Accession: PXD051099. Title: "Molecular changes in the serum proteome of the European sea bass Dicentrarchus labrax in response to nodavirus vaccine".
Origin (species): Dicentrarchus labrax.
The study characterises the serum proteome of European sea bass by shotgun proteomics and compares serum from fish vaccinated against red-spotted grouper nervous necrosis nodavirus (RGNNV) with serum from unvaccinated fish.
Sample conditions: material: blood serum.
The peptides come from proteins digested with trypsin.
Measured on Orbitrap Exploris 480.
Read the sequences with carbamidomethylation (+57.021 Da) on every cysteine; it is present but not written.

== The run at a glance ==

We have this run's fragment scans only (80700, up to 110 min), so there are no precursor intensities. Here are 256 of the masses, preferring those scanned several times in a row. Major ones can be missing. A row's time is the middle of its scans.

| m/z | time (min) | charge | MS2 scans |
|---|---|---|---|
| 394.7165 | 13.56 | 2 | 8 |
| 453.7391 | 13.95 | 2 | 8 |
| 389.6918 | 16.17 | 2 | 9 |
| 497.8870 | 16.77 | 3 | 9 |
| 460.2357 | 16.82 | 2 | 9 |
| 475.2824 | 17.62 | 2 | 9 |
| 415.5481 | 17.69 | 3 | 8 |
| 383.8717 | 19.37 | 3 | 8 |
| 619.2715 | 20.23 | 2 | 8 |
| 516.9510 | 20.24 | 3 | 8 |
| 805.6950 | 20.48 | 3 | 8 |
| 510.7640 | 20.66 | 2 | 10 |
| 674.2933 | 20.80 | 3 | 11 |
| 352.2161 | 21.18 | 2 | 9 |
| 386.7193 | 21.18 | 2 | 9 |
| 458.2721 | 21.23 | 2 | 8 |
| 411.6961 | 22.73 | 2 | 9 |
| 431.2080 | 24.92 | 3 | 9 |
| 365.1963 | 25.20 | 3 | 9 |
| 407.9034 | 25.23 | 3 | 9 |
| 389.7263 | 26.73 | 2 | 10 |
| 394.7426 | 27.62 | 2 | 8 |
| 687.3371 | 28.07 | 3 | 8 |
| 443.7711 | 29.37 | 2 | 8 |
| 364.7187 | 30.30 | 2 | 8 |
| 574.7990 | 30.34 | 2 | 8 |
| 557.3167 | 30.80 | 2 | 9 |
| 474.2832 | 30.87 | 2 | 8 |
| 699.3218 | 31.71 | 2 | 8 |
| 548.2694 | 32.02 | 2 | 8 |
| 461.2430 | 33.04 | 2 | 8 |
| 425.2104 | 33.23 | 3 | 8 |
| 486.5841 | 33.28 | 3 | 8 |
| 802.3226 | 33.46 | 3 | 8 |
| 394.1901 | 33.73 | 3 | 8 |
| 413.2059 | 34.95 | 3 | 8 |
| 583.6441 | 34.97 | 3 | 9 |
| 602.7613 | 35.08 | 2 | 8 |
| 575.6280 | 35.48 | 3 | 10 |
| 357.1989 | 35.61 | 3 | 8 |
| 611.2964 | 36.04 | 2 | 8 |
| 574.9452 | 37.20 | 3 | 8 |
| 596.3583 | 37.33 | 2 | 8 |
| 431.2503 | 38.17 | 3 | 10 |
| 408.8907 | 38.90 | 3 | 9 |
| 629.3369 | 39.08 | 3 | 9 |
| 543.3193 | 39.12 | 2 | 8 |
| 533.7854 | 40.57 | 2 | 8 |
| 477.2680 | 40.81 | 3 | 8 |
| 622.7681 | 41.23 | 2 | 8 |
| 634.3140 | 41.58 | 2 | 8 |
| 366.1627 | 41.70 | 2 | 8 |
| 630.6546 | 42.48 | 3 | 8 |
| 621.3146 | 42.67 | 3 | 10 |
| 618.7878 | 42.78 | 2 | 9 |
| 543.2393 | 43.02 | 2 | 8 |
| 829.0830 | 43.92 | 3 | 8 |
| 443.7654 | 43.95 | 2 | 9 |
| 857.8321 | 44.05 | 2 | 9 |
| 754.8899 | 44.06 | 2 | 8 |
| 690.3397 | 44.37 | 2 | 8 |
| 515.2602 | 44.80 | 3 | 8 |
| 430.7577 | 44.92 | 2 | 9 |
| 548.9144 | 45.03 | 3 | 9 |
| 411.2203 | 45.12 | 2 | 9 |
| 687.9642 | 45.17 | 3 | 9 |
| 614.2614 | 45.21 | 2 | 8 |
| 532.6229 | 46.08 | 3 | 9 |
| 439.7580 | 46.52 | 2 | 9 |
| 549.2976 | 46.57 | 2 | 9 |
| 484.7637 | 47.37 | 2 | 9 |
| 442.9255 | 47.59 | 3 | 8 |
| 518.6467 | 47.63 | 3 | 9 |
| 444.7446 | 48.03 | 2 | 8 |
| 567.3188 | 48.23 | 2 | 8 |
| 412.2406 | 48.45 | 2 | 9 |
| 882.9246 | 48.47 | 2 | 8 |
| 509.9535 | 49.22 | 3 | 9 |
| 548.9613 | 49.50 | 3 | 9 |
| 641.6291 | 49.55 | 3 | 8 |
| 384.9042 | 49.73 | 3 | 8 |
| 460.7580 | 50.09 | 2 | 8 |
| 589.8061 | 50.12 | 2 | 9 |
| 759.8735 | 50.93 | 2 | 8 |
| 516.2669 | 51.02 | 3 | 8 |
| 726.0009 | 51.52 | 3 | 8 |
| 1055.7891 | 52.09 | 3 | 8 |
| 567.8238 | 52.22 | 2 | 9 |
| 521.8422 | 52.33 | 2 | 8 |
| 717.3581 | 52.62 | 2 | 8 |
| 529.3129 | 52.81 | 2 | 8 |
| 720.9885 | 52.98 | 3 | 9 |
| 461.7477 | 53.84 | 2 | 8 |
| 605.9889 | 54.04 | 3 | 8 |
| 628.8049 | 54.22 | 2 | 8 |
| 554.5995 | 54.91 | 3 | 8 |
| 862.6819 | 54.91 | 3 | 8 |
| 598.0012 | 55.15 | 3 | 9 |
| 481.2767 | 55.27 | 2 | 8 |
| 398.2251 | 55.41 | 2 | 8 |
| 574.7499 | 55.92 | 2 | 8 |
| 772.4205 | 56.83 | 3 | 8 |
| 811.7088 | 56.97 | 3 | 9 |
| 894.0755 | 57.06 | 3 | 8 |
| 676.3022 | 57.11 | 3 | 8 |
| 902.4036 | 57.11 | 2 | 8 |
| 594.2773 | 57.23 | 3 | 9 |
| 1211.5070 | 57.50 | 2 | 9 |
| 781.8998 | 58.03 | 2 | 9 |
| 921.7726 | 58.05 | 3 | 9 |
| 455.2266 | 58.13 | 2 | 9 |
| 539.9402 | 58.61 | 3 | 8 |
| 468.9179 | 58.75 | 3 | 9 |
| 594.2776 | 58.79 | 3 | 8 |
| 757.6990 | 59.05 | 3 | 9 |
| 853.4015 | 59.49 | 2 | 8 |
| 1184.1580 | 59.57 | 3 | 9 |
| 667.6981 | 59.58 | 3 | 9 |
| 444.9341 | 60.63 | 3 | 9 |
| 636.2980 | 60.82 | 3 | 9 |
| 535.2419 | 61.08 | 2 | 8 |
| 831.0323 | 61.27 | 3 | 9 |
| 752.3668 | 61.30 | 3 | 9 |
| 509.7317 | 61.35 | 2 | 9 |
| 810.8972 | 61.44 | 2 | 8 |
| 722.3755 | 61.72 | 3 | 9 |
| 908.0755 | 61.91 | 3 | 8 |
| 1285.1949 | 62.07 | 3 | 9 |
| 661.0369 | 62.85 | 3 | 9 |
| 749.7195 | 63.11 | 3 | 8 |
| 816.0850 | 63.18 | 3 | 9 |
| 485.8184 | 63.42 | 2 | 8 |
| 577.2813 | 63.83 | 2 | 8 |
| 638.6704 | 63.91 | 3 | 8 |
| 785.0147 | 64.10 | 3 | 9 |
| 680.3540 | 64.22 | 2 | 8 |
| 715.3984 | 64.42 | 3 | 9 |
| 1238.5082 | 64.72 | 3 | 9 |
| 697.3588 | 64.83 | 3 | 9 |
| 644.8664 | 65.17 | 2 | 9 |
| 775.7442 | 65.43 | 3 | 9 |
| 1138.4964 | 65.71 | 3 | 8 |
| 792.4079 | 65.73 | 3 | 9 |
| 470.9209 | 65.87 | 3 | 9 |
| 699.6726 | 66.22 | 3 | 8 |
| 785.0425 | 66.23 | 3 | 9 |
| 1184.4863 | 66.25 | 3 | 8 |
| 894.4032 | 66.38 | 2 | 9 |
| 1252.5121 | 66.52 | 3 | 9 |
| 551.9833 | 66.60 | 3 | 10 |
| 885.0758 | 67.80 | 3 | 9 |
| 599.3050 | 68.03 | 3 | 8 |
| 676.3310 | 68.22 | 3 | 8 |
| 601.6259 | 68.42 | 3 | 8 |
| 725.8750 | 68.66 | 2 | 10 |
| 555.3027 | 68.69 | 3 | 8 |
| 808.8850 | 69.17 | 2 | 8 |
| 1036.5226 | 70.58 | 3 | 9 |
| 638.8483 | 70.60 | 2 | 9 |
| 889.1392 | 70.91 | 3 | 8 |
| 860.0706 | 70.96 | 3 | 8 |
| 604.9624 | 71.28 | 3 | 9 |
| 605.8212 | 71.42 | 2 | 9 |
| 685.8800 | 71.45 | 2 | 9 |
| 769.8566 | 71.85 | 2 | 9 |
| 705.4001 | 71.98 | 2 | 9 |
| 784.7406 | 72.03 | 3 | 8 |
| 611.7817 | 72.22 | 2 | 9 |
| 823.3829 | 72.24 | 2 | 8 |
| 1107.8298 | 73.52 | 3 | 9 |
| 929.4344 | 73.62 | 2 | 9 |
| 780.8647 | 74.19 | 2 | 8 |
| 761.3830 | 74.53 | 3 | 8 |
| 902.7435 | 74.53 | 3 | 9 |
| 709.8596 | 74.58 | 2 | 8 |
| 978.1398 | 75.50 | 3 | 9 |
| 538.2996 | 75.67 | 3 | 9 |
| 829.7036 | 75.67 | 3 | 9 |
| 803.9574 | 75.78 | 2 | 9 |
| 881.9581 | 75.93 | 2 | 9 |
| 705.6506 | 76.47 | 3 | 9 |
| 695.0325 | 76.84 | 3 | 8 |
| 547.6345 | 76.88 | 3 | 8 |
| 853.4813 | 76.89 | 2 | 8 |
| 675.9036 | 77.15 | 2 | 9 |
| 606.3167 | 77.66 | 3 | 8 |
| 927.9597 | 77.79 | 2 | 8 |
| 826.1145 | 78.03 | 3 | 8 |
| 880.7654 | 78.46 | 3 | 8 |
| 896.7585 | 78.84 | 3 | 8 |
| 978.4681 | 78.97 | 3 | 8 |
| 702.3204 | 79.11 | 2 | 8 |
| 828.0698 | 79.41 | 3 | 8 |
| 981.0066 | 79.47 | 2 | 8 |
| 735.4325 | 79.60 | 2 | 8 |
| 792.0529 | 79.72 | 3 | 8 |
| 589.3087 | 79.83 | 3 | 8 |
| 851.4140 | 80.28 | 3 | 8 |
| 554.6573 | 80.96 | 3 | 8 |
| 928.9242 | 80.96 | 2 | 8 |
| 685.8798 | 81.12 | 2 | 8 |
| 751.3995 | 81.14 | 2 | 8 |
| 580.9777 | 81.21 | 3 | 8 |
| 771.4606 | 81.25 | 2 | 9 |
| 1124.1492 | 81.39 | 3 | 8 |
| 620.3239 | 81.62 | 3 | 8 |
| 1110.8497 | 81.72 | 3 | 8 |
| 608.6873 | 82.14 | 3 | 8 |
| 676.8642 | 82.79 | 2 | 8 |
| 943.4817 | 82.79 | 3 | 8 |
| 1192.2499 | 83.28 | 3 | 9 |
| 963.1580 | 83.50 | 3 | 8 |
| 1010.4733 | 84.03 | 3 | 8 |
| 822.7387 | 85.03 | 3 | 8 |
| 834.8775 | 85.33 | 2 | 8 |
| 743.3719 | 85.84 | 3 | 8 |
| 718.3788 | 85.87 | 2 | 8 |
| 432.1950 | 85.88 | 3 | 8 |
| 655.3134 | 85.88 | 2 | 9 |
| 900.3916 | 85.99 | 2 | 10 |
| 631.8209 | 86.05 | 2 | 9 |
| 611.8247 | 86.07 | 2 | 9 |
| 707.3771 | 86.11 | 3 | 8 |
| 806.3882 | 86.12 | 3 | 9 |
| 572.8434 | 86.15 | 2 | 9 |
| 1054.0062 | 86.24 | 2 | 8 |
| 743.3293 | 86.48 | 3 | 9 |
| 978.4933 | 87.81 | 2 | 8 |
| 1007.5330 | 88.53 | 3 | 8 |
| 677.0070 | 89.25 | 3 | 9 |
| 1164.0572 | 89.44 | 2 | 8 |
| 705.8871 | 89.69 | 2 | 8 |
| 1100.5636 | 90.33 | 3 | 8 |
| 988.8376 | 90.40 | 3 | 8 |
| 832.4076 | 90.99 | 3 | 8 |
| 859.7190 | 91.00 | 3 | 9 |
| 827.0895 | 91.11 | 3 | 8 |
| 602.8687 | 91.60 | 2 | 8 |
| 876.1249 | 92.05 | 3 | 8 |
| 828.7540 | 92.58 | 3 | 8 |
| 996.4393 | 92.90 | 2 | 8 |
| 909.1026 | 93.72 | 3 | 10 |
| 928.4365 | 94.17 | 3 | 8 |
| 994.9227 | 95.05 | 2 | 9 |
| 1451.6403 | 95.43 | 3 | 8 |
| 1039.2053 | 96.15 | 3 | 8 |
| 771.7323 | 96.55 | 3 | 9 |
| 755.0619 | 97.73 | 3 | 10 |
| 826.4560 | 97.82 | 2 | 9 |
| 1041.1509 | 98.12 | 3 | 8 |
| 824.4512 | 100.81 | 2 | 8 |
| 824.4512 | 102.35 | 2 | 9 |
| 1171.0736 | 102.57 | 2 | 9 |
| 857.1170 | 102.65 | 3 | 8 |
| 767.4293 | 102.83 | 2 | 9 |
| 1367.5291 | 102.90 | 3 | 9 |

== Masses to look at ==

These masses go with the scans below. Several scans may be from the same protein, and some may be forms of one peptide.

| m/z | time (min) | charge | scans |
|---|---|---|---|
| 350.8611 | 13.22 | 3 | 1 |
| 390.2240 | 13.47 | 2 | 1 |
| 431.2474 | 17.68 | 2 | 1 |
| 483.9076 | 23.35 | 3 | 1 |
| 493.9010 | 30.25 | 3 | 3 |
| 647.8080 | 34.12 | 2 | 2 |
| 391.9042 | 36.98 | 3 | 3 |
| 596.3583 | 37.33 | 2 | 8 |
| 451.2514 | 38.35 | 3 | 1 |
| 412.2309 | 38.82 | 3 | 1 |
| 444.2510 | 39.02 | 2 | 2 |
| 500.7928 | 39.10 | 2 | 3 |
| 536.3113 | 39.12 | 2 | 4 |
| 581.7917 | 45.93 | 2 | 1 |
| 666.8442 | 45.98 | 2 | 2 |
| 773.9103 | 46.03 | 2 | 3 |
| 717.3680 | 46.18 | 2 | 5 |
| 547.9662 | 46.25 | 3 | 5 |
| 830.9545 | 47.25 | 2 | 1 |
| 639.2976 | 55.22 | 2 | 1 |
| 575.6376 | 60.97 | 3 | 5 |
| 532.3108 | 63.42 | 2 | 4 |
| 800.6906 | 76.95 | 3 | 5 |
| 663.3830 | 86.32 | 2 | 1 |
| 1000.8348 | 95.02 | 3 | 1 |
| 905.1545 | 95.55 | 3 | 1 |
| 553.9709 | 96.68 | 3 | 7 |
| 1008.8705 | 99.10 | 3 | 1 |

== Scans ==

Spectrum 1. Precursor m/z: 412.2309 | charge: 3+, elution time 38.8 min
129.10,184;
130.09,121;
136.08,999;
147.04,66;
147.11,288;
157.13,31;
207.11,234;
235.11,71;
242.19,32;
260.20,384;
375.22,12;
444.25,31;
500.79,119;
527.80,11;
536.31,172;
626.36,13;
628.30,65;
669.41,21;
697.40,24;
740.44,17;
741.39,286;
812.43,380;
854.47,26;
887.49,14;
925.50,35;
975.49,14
Match: YALNRIEDIK (very high)
Assigned peaks:
136.08 Y immonium
260.20 y2
147.11 y1
207.11 a2
129.10 y1-H2O
536.31 y9²⁺
130.09 y1-NH3
500.79 y8²⁺
235.11 b2
242.19 y2-H2O
444.25 y7²⁺
975.49 b8
887.49 y7
375.22 y3

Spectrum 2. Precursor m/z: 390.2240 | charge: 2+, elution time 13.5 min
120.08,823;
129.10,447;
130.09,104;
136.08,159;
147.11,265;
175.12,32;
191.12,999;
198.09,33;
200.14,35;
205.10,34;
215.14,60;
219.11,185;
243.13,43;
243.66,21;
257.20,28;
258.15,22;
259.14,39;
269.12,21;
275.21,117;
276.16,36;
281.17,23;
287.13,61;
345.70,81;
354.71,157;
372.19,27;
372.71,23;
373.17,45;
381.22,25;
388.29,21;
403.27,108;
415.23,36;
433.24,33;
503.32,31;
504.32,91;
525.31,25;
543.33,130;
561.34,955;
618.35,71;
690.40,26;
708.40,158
Match: AFGTGAKK (very high)
Assigned peaks:
191.12 a2
561.34 y6
120.08 F immonium
129.10 y1-H2O
147.11 y1
219.11 b2
708.40 y7
354.71 y7²⁺
543.33 y6-H2O
275.21 y2
403.27 y4
130.09 y1-NH3
504.32 y5
345.70 y7-H2O²⁺
287.13 GTGA internal
200.14 AK internal
205.10 FG internal
257.20 y2-H2O
690.40 y7-H2O
381.22 parent-H2O²⁺
281.17 y6²⁺
243.66 y5-H2O²⁺

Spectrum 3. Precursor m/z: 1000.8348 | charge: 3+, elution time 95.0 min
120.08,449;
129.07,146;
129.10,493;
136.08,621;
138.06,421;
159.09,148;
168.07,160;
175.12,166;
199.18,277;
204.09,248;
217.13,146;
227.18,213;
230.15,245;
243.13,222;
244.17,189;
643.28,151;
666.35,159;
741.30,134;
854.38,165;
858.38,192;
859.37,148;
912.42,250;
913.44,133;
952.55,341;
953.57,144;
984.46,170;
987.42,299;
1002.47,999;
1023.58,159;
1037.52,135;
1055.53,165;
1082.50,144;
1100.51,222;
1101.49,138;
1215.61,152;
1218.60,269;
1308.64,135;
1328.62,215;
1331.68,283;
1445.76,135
Match: IITKPDGDNTYILEVDLLETNCHVLD (high)
Assigned peaks:
136.08 Y immonium
987.42 y8
1331.68 b12
199.18 a2
1218.60 b11
1100.51 y9
1328.62 y11
227.18 b2
858.38 y7
1055.53 b10
666.35 b12²⁺
643.28 y5
1082.50 y9-H2O
1037.52 b10-H2O

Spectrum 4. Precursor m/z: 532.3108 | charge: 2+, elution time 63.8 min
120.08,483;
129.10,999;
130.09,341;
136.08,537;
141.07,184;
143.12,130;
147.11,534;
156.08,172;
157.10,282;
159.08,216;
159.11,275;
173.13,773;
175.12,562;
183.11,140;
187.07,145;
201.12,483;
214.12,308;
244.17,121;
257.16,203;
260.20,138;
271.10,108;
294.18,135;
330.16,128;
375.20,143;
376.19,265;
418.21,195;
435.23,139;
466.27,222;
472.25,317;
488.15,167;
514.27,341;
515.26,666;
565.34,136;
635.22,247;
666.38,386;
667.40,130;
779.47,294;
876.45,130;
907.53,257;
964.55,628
Match: VGGALTVTAFK (very high)
Assigned peaks:
129.10 a2
173.13 TV-CO internal
964.55 y10
147.11 y1
201.12 TV internal
120.08 F immonium
666.38 y6
130.09 y1-NH3
214.12 b3
779.47 y7
157.10 b2
907.53 y9
466.27 y4
183.11 TV-H2O internal
565.34 y5
294.18 y2

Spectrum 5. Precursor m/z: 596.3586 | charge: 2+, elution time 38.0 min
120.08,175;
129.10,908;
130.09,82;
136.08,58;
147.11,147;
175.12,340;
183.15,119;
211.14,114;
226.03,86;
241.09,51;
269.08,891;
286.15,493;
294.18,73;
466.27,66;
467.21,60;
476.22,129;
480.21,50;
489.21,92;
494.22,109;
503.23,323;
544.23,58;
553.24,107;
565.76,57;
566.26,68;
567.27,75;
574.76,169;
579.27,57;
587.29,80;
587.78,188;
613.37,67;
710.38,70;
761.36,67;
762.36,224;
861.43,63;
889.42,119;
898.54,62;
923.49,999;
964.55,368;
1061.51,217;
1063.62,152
Relative to scan 4, the neutral mass is about 128.10 Da heavier. Recurring here: that scan's y1, y2, y4 and y10.
Match: KVGGALTVTAFK (high)
Assigned peaks:
129.10 y1-H2O
964.55 y10
120.08 F immonium
1063.62 y11
147.11 y1
211.14 b2-NH3
130.09 y1-NH3
294.18 y2
466.27 y4
898.54 b10

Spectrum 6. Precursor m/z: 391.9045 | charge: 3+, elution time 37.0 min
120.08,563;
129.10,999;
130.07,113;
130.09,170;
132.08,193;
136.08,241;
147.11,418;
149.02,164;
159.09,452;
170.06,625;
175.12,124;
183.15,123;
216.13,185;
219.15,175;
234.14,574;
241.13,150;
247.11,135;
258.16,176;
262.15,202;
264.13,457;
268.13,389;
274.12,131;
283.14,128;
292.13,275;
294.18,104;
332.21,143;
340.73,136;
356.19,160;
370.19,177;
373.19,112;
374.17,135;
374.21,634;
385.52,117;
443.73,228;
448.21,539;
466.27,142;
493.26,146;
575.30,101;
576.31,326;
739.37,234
Match: KVGGALT[Dehydrated]VTAFK (very low)
Assigned peaks:
129.10 y1-H2O
120.08 F immonium
147.11 y1
130.09 y1-NH3
466.27 y4
294.18 y2

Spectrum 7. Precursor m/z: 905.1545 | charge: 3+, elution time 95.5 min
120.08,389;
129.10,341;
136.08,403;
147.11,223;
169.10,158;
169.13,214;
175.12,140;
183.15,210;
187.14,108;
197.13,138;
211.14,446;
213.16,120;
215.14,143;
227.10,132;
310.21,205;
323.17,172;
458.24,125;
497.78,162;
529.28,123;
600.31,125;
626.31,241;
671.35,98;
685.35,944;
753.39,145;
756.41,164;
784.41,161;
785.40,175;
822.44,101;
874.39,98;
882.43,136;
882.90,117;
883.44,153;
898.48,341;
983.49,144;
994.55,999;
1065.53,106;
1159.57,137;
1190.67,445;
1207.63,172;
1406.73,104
Match: AAPAFAAANIPAIQTDPVPLVPVCPGR (high)
Assigned peaks:
994.55 y9
685.35 y6
211.14 IP internal
1190.67 y11
120.08 F immonium
898.48 b10
626.31 PAIQTD internal
169.13 PV-CO internal
183.15 IP-CO internal
310.21 VPL internal
785.40 b9
497.78 y9²⁺
784.41 y7
169.10 AP internal
175.12 y1
197.13 PV internal
458.24 b5
600.31 b7
529.28 b6
213.16 LV internal
671.35 b8

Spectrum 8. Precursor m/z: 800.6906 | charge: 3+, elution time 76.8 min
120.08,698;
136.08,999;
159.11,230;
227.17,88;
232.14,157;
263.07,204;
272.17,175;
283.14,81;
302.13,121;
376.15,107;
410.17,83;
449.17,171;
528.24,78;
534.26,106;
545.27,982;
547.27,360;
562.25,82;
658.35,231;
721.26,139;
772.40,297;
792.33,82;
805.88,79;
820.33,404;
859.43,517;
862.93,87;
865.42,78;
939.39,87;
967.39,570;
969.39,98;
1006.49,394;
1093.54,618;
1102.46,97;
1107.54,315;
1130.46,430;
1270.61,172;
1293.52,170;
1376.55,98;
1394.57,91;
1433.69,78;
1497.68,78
Match: SRDDSCVFYYTFSNLPSEGR (very high)
Assigned peaks:
136.08 Y immonium
545.27 y5
120.08 F immonium
967.39 b8
859.43 y8
1130.46 b9
820.33 b7
1006.49 y9
1107.54 y10
772.40 y7
658.35 y6
1270.61 y11
1293.52 b10
232.14 y2
721.26 b6
1376.55 b11-H2O
1102.46 a9
1394.57 b11
939.39 a8
792.33 a7
528.24 y5-NH3

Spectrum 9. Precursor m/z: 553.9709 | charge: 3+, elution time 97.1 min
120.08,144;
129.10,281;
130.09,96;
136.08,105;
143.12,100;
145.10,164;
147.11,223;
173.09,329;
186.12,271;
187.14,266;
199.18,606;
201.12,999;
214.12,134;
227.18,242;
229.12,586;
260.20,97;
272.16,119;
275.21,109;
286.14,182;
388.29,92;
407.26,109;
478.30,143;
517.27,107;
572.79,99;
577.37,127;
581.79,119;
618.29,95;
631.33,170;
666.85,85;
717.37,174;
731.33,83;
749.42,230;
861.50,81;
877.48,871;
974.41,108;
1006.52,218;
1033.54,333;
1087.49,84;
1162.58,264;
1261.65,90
Match: ILTAVEGDCDVVLKK (very high)
Assigned peaks:
199.18 a2
1033.54 y9
129.10 y1-H2O
1162.58 y10
227.18 b2
147.11 y1
286.14 VEG internal
717.37 y13²⁺
631.33 y11²⁺
272.16 TAV internal
581.79 y10²⁺
275.21 y2
517.27 y9²⁺
572.79 y10-H2O²⁺
130.09 y1-NH3
388.29 y3
1261.65 y11
666.85 y12²⁺
861.50 y7

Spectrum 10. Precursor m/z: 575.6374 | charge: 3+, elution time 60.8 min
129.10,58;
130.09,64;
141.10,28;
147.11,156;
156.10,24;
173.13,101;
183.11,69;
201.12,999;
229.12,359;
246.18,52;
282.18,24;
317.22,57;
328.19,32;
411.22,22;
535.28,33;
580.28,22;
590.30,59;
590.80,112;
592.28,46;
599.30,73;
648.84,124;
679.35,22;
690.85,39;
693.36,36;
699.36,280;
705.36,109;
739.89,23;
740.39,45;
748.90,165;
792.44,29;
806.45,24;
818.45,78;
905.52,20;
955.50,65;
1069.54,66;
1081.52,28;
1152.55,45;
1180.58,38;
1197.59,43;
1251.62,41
Match: DLVTVQNHIICDAVK (moderate)
Assigned peaks:
201.12 a2
229.12 b2
699.36 y12²⁺
748.90 y13²⁺
147.11 y1
648.84 y11²⁺
590.80 y10-NH3²⁺
705.36 y6
818.45 y7
599.30 y10²⁺
1069.54 y9
955.50 y8
130.09 y1-NH3
590.30 y10-H2O²⁺
129.10 y1-H2O
317.22 y3
246.18 y2
592.28 y5
740.39 y13-NH3²⁺
1197.59 y10
690.85 y12-NH3²⁺
1180.58 y10-NH3
535.28 y9²⁺
328.19 b3
739.89 y13-H2O²⁺
411.22 b4-H2O

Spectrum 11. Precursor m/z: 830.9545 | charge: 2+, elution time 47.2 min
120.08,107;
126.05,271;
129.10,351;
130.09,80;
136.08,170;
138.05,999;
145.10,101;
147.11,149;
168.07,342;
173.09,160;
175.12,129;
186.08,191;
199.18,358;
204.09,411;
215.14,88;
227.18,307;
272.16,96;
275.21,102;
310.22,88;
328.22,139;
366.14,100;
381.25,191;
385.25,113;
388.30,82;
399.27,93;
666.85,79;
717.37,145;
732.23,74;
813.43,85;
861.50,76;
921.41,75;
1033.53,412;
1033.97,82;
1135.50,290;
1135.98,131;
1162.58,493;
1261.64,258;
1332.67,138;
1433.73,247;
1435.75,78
Match: ILTAVEGDCDVVLKK selected as M+1 (very high)
Assigned peaks:
1162.58 y10
1033.53 y9
199.18 a2
129.10 y1-H2O
227.18 b2
1261.64 y11
1433.73 y13
381.25 b4-H2O
173.09 TA internal
147.11 y1
717.37 y13²⁺
328.22 b3
1332.67 y12
385.25 LTAV internal
275.21 y2
145.10 TA-CO internal
272.16 TAV internal
399.27 b4
310.22 b3-H2O
215.14 LT internal
388.30 y3
130.09 y1-NH3
666.85 y12²⁺
861.50 y7

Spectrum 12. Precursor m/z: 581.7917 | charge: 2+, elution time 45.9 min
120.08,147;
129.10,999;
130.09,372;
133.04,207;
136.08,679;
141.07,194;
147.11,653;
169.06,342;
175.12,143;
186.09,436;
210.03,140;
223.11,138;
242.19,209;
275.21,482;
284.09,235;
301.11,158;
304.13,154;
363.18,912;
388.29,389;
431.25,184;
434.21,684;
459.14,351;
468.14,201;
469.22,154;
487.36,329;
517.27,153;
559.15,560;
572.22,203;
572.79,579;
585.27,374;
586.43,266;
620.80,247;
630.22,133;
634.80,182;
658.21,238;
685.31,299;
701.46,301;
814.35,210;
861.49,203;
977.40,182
Against scan 9, the neutral mass is about 497.32 Da lighter. Recurring here: that scan's y1, y2, y3, y7 and y9²⁺.
Match: EGDCDVVLKK (very high)
Assigned peaks:
129.10 y1-H2O
147.11 y1
572.79 parent-H2O²⁺
559.15 b5-H2O
275.21 y2
388.29 y3
130.09 y1-NH3
169.06 b2-H2O
487.36 y4
701.46 y6
586.43 y5
658.21 b6-H2O
284.09 b3-H2O
242.19 LK internal
133.04 C(cam) immonium
861.49 y7
431.25 y7²⁺
517.27 y9²⁺

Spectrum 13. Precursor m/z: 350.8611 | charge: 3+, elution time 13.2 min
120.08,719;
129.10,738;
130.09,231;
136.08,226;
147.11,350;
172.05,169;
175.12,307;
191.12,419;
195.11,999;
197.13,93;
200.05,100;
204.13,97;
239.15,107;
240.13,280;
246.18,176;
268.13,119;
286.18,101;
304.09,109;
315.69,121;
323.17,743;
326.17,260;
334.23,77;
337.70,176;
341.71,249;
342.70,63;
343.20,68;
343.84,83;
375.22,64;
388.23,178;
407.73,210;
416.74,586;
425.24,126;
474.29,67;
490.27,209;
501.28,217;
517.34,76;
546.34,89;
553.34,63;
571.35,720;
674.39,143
Relative to scan 2, this peptide measures about 271.13 Da heavier. Moved by the same mass, divided by the ion's charge: that scan's y2 to 546.34 (y4 here), y4 to 674.39 (y6 here), y6²⁺ to 416.74 (y8²⁺ here), y7²⁺ to 490.27 (y9²⁺ here).
Match: AFGTGAKKDR (very high)
Assigned peaks:
120.08 F immonium
416.74 y8²⁺
191.12 a2
175.12 y1
407.73 y8-H2O²⁺
490.27 y9²⁺
388.23 y7²⁺
337.70 y6²⁺
674.39 y6
546.34 y4

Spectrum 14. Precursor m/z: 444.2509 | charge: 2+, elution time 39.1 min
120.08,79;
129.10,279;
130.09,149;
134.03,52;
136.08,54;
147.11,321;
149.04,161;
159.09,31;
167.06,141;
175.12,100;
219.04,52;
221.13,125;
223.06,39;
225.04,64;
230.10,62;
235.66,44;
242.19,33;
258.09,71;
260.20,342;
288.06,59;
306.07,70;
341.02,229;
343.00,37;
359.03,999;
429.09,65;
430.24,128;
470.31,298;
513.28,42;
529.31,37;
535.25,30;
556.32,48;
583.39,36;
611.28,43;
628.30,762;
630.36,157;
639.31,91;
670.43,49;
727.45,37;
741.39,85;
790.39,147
Compared with scan 1, this peptide measures about 347.18 Da lighter. The peaks in common include scan 1's y1 and y2. Moved by the same mass: scan 1's b8 to 628.30 (b5 here).
Match: NRIEDIK (high)
Assigned peaks:
628.30 b5
260.20 y2
147.11 y1
129.10 y1-H2O
130.09 y1-NH3
741.39 b6
611.28 b5-NH3
513.28 b4
242.19 y2-H2O

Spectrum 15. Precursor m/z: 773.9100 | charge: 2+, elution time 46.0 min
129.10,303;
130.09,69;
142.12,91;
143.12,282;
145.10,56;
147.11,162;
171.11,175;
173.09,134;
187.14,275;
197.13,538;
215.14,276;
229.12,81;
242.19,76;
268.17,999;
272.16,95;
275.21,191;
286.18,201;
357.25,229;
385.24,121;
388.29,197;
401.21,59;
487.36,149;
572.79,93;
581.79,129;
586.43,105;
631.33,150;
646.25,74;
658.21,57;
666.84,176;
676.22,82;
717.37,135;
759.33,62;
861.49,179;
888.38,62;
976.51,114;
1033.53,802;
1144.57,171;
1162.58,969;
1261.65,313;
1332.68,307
Relative to scan 9, this peptide measures about 113.09 Da lighter. Shared peaks include that scan's y7, y9, y10, y10²⁺, y11, y11²⁺, y12²⁺ and y13²⁺.
Match: LTAVEGDCDVVLKK (very high)
Assigned peaks:
268.17 b3-H2O
1162.58 y10
1033.53 y9
197.13 b2-H2O
1261.65 y11
1332.68 y12
129.10 y1-H2O
143.12 AV-CO internal
215.14 b2
187.14 a2
357.25 a4
286.18 b3
388.29 y3
275.21 y2
861.49 y7
666.84 y12²⁺
171.11 AV internal
1144.57 y10-H2O
147.11 y1
631.33 y11²⁺
487.36 y4
717.37 y13²⁺
173.09 TA internal
581.79 y10²⁺
385.24 b4
976.51 y8
586.43 y5
272.16 TAV internal
572.79 y10-H2O²⁺
229.12 VE internal
242.19 LK internal
130.09 y1-NH3
145.10 TA-CO internal

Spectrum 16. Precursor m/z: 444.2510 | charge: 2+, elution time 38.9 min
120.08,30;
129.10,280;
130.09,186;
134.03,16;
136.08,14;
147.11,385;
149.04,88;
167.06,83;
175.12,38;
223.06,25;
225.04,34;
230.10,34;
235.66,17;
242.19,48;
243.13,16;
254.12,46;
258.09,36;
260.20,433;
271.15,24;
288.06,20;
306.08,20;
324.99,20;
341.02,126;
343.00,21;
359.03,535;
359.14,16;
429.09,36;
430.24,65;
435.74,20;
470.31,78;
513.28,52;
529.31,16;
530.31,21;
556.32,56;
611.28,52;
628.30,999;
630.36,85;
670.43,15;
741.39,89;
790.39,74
The same precursor as scan 14 and at about the same time. Shared peaks include that scan's b4, b5, b6, y1 and y2.
Match: NRIEDIK (high)
Assigned peaks:
628.30 b5
260.20 y2
147.11 y1
129.10 y1-H2O
130.09 y1-NH3
741.39 b6
611.28 b5-NH3
513.28 b4
242.19 y2-H2O
254.12 b2-NH3
271.15 b2
435.74 parent-NH3²⁺
243.13 IE internal

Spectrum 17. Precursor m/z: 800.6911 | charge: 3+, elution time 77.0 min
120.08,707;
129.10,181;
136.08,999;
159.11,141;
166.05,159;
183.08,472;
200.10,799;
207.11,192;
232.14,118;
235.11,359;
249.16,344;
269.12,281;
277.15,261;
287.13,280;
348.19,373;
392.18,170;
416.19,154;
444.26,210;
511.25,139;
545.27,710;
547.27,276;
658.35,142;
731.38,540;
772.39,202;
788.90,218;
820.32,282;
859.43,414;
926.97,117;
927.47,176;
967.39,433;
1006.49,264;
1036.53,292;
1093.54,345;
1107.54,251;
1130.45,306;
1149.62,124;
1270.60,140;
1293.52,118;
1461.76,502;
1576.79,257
The same precursor as scan 8 and at about the same time. The peaks in common include that scan's y2, y5, y6, y7, y8, y9, y10 and y11.
Match: SRDDSCVFYYTFSNLPSEGR (very high)
Assigned peaks:
136.08 Y immonium
545.27 y5
120.08 F immonium
967.39 b8
859.43 y8
235.11 FS internal
1130.45 b9
820.32 b7
1006.49 y9
1107.54 y10
772.39 y7
207.11 FS-CO internal
658.35 y6
1270.60 y11
232.14 y2
1293.52 b10

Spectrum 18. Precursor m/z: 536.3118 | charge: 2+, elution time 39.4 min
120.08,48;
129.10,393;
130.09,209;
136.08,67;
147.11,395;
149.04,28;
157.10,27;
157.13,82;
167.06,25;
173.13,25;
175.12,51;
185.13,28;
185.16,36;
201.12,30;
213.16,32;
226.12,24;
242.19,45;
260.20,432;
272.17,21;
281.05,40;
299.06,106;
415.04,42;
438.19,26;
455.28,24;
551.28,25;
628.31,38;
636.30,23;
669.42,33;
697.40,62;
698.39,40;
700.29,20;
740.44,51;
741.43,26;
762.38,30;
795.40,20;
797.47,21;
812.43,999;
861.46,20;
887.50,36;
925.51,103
Against scan 1, the neutral mass is about 163.06 Da lighter. Recurring here: scan 1's y1, y2 and y7. Moved by the same mass: that scan's b8 to 812.43 (b7 here).
Match: ALNRIEDIK (very high)
Assigned peaks:
812.43 b7
260.20 y2
147.11 y1
129.10 y1-H2O
130.09 y1-NH3
925.51 b8
157.13 a2
697.40 b6
242.19 y2-H2O
887.50 y7
185.13 b2
795.40 b7-NH3

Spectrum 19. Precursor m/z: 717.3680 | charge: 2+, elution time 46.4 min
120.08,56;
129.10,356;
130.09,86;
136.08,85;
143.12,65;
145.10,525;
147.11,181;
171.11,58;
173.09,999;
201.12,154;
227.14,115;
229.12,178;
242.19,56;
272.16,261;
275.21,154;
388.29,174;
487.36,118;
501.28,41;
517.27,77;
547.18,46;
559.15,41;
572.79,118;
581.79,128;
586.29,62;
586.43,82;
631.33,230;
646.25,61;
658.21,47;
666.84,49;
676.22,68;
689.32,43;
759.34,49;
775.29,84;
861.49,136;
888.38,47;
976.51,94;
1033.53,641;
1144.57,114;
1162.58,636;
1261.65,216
Compared with scan 15, the neutral mass is about 113.08 Da lighter. Recurring here: scan 15's y7, y8, y9, y10, y10²⁺, y11, y11²⁺ and y12²⁺. Moved by the same mass: that scan's b3 to 173.09 (b2 here), b4 to 272.16 (b3 here).
Match: TAVEGDCDVVLKK (very high)
Assigned peaks:
173.09 b2
1033.53 y9
1162.58 y10
145.10 a2
129.10 y1-H2O
272.16 b3
631.33 y11²⁺
1261.65 y11
147.11 y1
229.12 VE internal
388.29 y3
201.12 VE-CO internal
275.21 y2
861.49 y7
581.79 y10²⁺
487.36 y4
572.79 y10-H2O²⁺
1144.57 y10-H2O
976.51 y8
130.09 y1-NH3
586.43 y5
517.27 y9²⁺
143.12 AV-CO internal
171.11 AV internal
242.19 LK internal
666.84 y12²⁺

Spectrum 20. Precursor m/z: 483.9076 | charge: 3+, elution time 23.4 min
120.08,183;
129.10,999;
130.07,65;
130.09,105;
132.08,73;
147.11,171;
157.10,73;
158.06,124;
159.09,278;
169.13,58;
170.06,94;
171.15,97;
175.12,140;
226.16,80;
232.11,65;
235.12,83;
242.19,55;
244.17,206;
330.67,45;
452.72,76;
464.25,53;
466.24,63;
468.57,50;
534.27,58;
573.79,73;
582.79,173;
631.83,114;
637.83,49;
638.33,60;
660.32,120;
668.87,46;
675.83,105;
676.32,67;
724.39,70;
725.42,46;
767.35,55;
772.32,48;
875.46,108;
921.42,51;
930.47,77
Match: no peptide assigned

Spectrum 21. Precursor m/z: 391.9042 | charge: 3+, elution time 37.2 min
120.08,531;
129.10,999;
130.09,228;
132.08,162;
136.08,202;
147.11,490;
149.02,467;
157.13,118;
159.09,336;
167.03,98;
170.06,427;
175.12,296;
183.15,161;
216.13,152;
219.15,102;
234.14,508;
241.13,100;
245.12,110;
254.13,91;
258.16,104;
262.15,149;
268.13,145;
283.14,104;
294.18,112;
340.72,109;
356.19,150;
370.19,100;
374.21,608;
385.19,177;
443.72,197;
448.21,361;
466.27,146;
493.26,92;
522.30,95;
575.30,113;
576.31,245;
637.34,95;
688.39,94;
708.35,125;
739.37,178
Match: KVGGALT[Dehydrated]VTAFK (very low)
Assigned peaks:
129.10 y1-H2O
120.08 F immonium
147.11 y1
130.09 y1-NH3
466.27 y4
294.18 y2

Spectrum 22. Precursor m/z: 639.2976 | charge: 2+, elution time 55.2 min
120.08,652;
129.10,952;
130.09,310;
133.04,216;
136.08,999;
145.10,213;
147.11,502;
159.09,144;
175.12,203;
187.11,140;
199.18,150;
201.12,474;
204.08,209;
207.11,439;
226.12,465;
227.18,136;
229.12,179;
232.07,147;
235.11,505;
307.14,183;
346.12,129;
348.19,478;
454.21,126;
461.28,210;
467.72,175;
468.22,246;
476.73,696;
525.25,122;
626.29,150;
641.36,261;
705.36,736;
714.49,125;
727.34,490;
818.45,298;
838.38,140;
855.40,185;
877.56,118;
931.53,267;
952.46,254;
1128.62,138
Match: [Gln->pyro-Glu]-QDVPQTTAFCK (very high)
Assigned peaks:
129.10 y1-H2O
476.73 y8²⁺
120.08 F immonium
147.11 y1
727.34 y6
130.09 y1-NH3
952.46 y8
468.22 y8-NH3²⁺
133.04 C(cam) immonium
855.40 y7
307.14 y2
467.72 y8-H2O²⁺
626.29 y5
838.38 y7-NH3
454.21 y3
525.25 y4

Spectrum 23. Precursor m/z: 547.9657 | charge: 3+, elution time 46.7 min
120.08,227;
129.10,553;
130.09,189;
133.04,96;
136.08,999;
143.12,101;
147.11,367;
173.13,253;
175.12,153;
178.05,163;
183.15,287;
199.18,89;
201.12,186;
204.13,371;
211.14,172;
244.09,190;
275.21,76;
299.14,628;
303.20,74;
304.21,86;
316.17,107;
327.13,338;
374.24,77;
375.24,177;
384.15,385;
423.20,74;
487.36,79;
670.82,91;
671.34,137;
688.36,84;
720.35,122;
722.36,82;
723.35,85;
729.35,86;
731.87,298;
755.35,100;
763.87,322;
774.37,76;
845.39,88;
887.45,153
Match: ILT[Dehydrated]AVEGDCDVVLKK (very low) / ILTAVEGD[Dehydrated]CDVVLKK (very low) / ILTAVEGDCD[Dehydrated]VVLKK (very low) / ILTAVE[Dehydrated]GDCDVVLKK (very low)
Too few site-determining ions to place the modification firmly.
Assigned peaks (best match):
129.10 y1-H2O
147.11 y1
130.09 y1-NH3
133.04 C(cam) immonium
199.18 a2
487.36 y4
275.21 y2

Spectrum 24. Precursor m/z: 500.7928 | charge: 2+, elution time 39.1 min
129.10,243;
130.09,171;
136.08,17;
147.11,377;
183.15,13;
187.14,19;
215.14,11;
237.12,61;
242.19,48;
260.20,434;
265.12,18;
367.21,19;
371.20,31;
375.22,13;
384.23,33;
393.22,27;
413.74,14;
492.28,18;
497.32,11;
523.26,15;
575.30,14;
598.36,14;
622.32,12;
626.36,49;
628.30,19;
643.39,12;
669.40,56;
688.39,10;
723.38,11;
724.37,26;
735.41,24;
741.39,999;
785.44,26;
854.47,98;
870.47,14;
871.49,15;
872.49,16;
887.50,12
Compared with scan 18, this peptide measures about 71.04 Da lighter. The peaks in common include scan 18's y1, y2 and y7. Moved by the same mass: that scan's b6 to 626.36 (b5 here), b7 to 741.39 (b6 here), b8 to 854.47 (b7 here).
Match: LNRIEDIK (very high)
Assigned peaks:
741.39 b6
260.20 y2
147.11 y1
129.10 y1-H2O
130.09 y1-NH3
854.47 b7
626.36 b5
242.19 y2-H2O
384.23 b3
371.20 b6²⁺
724.37 b6-NH3
367.21 b3-NH3
492.28 parent-NH3²⁺
870.47 y7-NH3
375.22 y3
887.50 y7
723.38 b6-H2O
497.32 b4

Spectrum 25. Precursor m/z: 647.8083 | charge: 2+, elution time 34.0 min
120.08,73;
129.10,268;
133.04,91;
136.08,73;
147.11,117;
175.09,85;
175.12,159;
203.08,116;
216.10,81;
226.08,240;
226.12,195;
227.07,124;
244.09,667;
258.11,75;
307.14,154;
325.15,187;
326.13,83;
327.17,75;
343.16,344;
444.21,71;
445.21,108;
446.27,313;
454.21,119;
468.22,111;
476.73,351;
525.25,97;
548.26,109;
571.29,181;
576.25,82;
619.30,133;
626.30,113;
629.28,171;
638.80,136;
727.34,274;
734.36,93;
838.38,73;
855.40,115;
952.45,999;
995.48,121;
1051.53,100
Relative to scan 22, this peptide measures about 17.02 Da heavier. The peaks in common include that scan's y2, y3, y4, y5, y6, y7, y8 and y8²⁺.
Match: QDVPQTTAFCK (very high)
Assigned peaks:
952.45 y8
244.09 b2
476.73 y8²⁺
343.16 b3
727.34 y6
129.10 y1-H2O
226.08 b2-H2O
226.12 PQ internal
325.15 b3-H2O
307.14 y2
638.80 parent-H2O²⁺
227.07 b2-NH3
454.21 y3
147.11 y1
855.40 y7
626.30 y5
468.22 y8-NH3²⁺
1051.53 y9
525.25 y4
133.04 C(cam) immonium
326.13 b3-NH3
216.10 a2
327.17 PQT internal
120.08 F immonium
838.38 y7-NH3

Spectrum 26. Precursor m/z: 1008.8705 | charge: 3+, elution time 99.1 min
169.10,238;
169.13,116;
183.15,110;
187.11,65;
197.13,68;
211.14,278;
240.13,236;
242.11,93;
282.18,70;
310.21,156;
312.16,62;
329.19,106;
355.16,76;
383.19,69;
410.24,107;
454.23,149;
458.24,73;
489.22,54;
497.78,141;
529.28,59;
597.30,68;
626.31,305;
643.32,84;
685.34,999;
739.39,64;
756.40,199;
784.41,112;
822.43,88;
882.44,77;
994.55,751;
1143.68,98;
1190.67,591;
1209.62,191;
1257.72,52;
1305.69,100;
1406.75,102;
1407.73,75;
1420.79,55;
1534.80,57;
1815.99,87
Compared with scan 7, this peptide measures about 311.15 Da heavier. The peaks in common include scan 7's y6, y7, y9, y9²⁺ and y11. Shifted by that mass: scan 7's b10 to 1209.62 (b13 here).
Match: DVPAAPAFAAANIPAIQTDPVPLVPVCPGR (high)
Assigned peaks:
685.34 y6
994.55 y9
1190.67 y11
626.31 PAIQTD internal
211.14 IP internal
169.10 PA internal
240.13 PAA internal
1209.62 b13
310.21 VPL internal
454.23 b5
497.78 y9²⁺
169.13 VP-CO internal
784.41 y7
183.15 IP-CO internal
410.24 PAIQ internal
329.19 y3
1406.75 y13
1305.69 y12
1815.99 y17
458.24 PAFAA internal
282.18 IPA internal
383.19 b4
197.13 VP internal
187.11 a2
312.16 b3
529.28 PAFAAA internal
1534.80 y14
489.22 y4

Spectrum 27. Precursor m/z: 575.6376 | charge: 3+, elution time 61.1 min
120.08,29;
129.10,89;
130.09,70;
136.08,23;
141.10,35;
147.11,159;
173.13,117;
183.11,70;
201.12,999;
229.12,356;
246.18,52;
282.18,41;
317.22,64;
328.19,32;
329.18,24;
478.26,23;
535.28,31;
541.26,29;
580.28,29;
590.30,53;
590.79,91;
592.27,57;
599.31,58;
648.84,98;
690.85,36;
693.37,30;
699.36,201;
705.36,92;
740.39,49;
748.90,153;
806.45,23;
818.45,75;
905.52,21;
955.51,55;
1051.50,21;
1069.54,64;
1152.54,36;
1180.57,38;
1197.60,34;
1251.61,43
Match: DLVTVQNHIICDAVK (moderate)
Assigned peaks:
201.12 a2
229.12 b2
699.36 y12²⁺
147.11 y1
748.90 y13²⁺
648.84 y11²⁺
705.36 y6
590.79 y10-NH3²⁺
129.10 y1-H2O
818.45 y7
130.09 y1-NH3
317.22 y3
1069.54 y9
599.31 y10²⁺
592.27 y5
955.51 y8
590.30 y10-H2O²⁺
246.18 y2
740.39 y13-NH3²⁺
1180.57 y10-NH3
690.85 y12-NH3²⁺
1197.60 y10
328.19 b3
535.28 y9²⁺
329.18 TVQ internal
478.26 y8²⁺

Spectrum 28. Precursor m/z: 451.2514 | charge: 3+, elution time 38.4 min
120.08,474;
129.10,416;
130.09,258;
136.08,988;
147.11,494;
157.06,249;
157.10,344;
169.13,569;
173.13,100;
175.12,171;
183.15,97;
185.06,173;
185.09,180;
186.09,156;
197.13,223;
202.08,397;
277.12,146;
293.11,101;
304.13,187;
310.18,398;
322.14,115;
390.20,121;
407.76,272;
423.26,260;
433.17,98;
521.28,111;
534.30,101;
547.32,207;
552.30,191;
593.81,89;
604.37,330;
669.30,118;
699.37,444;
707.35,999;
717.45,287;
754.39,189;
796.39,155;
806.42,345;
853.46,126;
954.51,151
Relative to scan 4, this peptide measures about 288.13 Da heavier. Shared peaks include that scan's b2 and y1. Shifted by that mass: scan 4's y4 to 754.39 (y6 here), y5 to 853.46 (y7 here), y6 to 954.51 (y8 here).
Match: VGGALTVTAFKCK (very high)
Assigned peaks:
147.11 y1
120.08 F immonium
129.10 a2
157.10 b2
130.09 y1-NH3
754.39 y6
186.09 GGA internal
954.51 y8
853.46 y7
534.30 y9²⁺

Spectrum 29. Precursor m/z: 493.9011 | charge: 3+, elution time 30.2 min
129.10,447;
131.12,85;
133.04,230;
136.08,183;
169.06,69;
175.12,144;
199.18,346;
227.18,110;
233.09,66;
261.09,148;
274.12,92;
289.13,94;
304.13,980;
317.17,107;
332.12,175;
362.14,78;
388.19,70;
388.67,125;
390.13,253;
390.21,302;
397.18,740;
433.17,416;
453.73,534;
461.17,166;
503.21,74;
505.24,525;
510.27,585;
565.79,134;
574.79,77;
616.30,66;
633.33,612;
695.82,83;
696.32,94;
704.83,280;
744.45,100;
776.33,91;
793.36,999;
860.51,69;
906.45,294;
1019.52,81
Match: no peptide assigned

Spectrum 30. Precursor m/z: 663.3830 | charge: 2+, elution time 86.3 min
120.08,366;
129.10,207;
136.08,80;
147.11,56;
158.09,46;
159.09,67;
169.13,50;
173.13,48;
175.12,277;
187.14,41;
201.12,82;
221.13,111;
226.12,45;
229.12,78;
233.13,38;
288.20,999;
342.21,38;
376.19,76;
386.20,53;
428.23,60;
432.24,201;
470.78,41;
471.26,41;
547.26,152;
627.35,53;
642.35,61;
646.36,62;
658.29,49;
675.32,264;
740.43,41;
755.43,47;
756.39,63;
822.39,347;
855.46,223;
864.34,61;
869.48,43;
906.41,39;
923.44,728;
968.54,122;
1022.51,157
Match: no peptide assigned
Some peaks fit a peptide that may have been co-isolated: VNKEGVLDLVTFQDWAR (3+), giving y1 175.12, y3 432.24, b4 471.26, y4 547.26, b6 627.35, y5 675.32, b7 740.43, y6 822.39, b8 855.46, y7 923.44, b9 968.54, y8 1022.51

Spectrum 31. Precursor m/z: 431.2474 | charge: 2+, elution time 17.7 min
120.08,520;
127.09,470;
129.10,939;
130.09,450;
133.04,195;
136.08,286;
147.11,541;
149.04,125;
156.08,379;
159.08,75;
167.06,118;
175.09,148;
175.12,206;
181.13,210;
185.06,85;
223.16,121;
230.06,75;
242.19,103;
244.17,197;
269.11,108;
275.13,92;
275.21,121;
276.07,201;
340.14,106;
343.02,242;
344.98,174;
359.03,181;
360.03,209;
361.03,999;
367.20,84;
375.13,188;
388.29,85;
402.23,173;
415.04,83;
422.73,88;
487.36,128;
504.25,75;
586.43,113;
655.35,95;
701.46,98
Relative to scan 12, the neutral mass is about 301.09 Da lighter. Shared peaks include scan 12's y1, y2, y3, y4, y5 and y6.
Match: CDVVLKK (very high)
Assigned peaks:
129.10 y1-H2O
147.11 y1
130.09 y1-NH3
276.07 b2
133.04 a1
375.13 b3
487.36 y4
275.21 y2
586.43 y5
701.46 y6
422.73 parent-NH3²⁺
388.29 y3

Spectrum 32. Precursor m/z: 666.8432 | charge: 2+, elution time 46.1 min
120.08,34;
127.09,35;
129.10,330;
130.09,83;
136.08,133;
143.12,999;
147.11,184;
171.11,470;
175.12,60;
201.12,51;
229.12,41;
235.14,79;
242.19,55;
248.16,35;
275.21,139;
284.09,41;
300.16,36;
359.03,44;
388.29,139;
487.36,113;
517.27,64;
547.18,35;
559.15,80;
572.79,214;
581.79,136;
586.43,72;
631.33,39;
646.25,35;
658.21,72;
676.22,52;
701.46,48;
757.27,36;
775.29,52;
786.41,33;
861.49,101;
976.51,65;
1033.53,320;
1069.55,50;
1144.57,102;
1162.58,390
Relative to scan 19, the neutral mass is about 101.05 Da lighter. Recurring here: scan 19's y5, y7, y8, y9, y9²⁺, y10, y10²⁺ and y11²⁺. Moved by the same mass: that scan's b3 to 171.11 (b2 here).
Match: AVEGDCDVVLKK (very high)
Assigned peaks:
143.12 a2
171.11 b2
1162.58 y10
129.10 y1-H2O
1033.53 y9
572.79 y10-H2O²⁺
147.11 y1
275.21 y2
388.29 y3
581.79 y10²⁺
487.36 y4
1144.57 y10-H2O
861.49 y7
130.09 y1-NH3
586.43 y5
976.51 y8
517.27 y9²⁺
242.19 LK internal
201.12 VE-CO internal
701.46 y6
229.12 VE internal
631.33 y11²⁺
300.16 b3

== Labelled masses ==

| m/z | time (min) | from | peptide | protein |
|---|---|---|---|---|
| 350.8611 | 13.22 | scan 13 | AFGTGAKKDR | Integrin beta subunit tail domain-containing protein (A0A8C4GLZ1) |
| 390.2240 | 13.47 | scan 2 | AFGTGAKK | Integrin beta subunit tail domain-containing protein (A0A8C4GLZ1) |
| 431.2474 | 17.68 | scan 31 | CDVVLKK | Cystatin fetuin-A-type domain-containing protein (A0A8C4HHJ3) |
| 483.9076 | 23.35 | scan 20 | no label | - |
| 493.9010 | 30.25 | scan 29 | no label | - |
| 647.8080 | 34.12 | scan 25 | QDVPQTTAFCK | Integrin beta subunit tail domain-containing protein (A0A8C4GLZ1) |
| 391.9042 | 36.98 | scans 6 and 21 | KVGGALT[Dehydrated]VTAFK (only a guess) | Cystatin fetuin-A-type domain-containing protein (A0A8C4HHJ3), if the peptide is right |
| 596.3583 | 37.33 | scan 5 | KVGGALTVTAFK | Cystatin fetuin-A-type domain-containing protein (A0A8C4HHJ3) |
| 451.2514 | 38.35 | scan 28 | VGGALTVTAFKCK | Cystatin fetuin-A-type domain-containing protein (A0A8C4HHJ3) |
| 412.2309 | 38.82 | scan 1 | YALNRIEDIK | Cystatin fetuin-A-type domain-containing protein (A0A8C4HHJ3) |
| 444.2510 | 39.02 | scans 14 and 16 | NRIEDIK | Cystatin fetuin-A-type domain-containing protein (A0A8C4HHJ3) |
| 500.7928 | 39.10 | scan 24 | LNRIEDIK | Cystatin fetuin-A-type domain-containing protein (A0A8C4HHJ3) |
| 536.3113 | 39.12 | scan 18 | ALNRIEDIK | Cystatin fetuin-A-type domain-containing protein (A0A8C4HHJ3) |
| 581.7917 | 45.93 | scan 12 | EGDCDVVLKK | Cystatin fetuin-A-type domain-containing protein (A0A8C4HHJ3) |
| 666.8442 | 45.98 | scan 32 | AVEGDCDVVLKK | Cystatin fetuin-A-type domain-containing protein (A0A8C4HHJ3) |
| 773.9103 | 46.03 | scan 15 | LTAVEGDCDVVLKK | Cystatin fetuin-A-type domain-containing protein (A0A8C4HHJ3) |
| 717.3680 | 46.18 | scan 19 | TAVEGDCDVVLKK | Cystatin fetuin-A-type domain-containing protein (A0A8C4HHJ3) |
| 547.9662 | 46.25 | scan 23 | ILT[Dehydrated]AVEGDCDVVLKK (only a guess) | Cystatin fetuin-A-type domain-containing protein (A0A8C4HHJ3), if the peptide is right |
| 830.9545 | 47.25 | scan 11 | ILTAVEGDCDVVLKK selected as M+1 | Cystatin fetuin-A-type domain-containing protein (A0A8C4HHJ3) |
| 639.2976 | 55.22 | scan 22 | [Gln->pyro-Glu]-QDVPQTTAFCK | Integrin beta subunit tail domain-containing protein (A0A8C4GLZ1) |
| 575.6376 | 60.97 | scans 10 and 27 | DLVTVQNHIICDAVK (uncertain) | - |
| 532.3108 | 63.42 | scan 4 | VGGALTVTAFK | Cystatin fetuin-A-type domain-containing protein (A0A8C4HHJ3) |
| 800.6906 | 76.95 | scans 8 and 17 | SRDDSCVFYYTFSNLPSEGR | Integrin beta subunit tail domain-containing protein (A0A8C4GLZ1) |
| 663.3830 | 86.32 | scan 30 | no label | - |
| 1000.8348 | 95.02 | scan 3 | IITKPDGDNTYILEVDLLETNCHVLD | Cystatin fetuin-A-type domain-containing protein (A0A8C4HHJ3) |
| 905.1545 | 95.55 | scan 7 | AAPAFAAANIPAIQTDPVPLVPVCPGR | Cystatin fetuin-A-type domain-containing protein (A0A8C4HHJ3) |
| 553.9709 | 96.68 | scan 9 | ILTAVEGDCDVVLKK | Cystatin fetuin-A-type domain-containing protein (A0A8C4HHJ3) |
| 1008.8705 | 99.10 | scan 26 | DVPAAPAFAAANIPAIQTDPVPLVPVCPGR | Cystatin fetuin-A-type domain-containing protein (A0A8C4HHJ3) |

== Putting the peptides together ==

- Scans 1, 3, 4, 5, 7, 9, 11, 12, 14, 15, 16, 18, 19, 24, 26, 28, 31 and 32: 16 peptides of Cystatin fetuin-A-type domain-containing protein (A0A8C4HHJ3). These scans cover residues 46-81, 94-121 and 317-346 of its 350 residues. Scans 6, 21 and 23 may belong here too.
- Scans 2, 8, 13, 17, 22 and 25: 4 peptides of Integrin beta subunit tail domain-containing protein (LOC127367762, A0A8C4GLZ1). These scans cover residues 387-396, 413-423 and 426-445 of its 457 residues.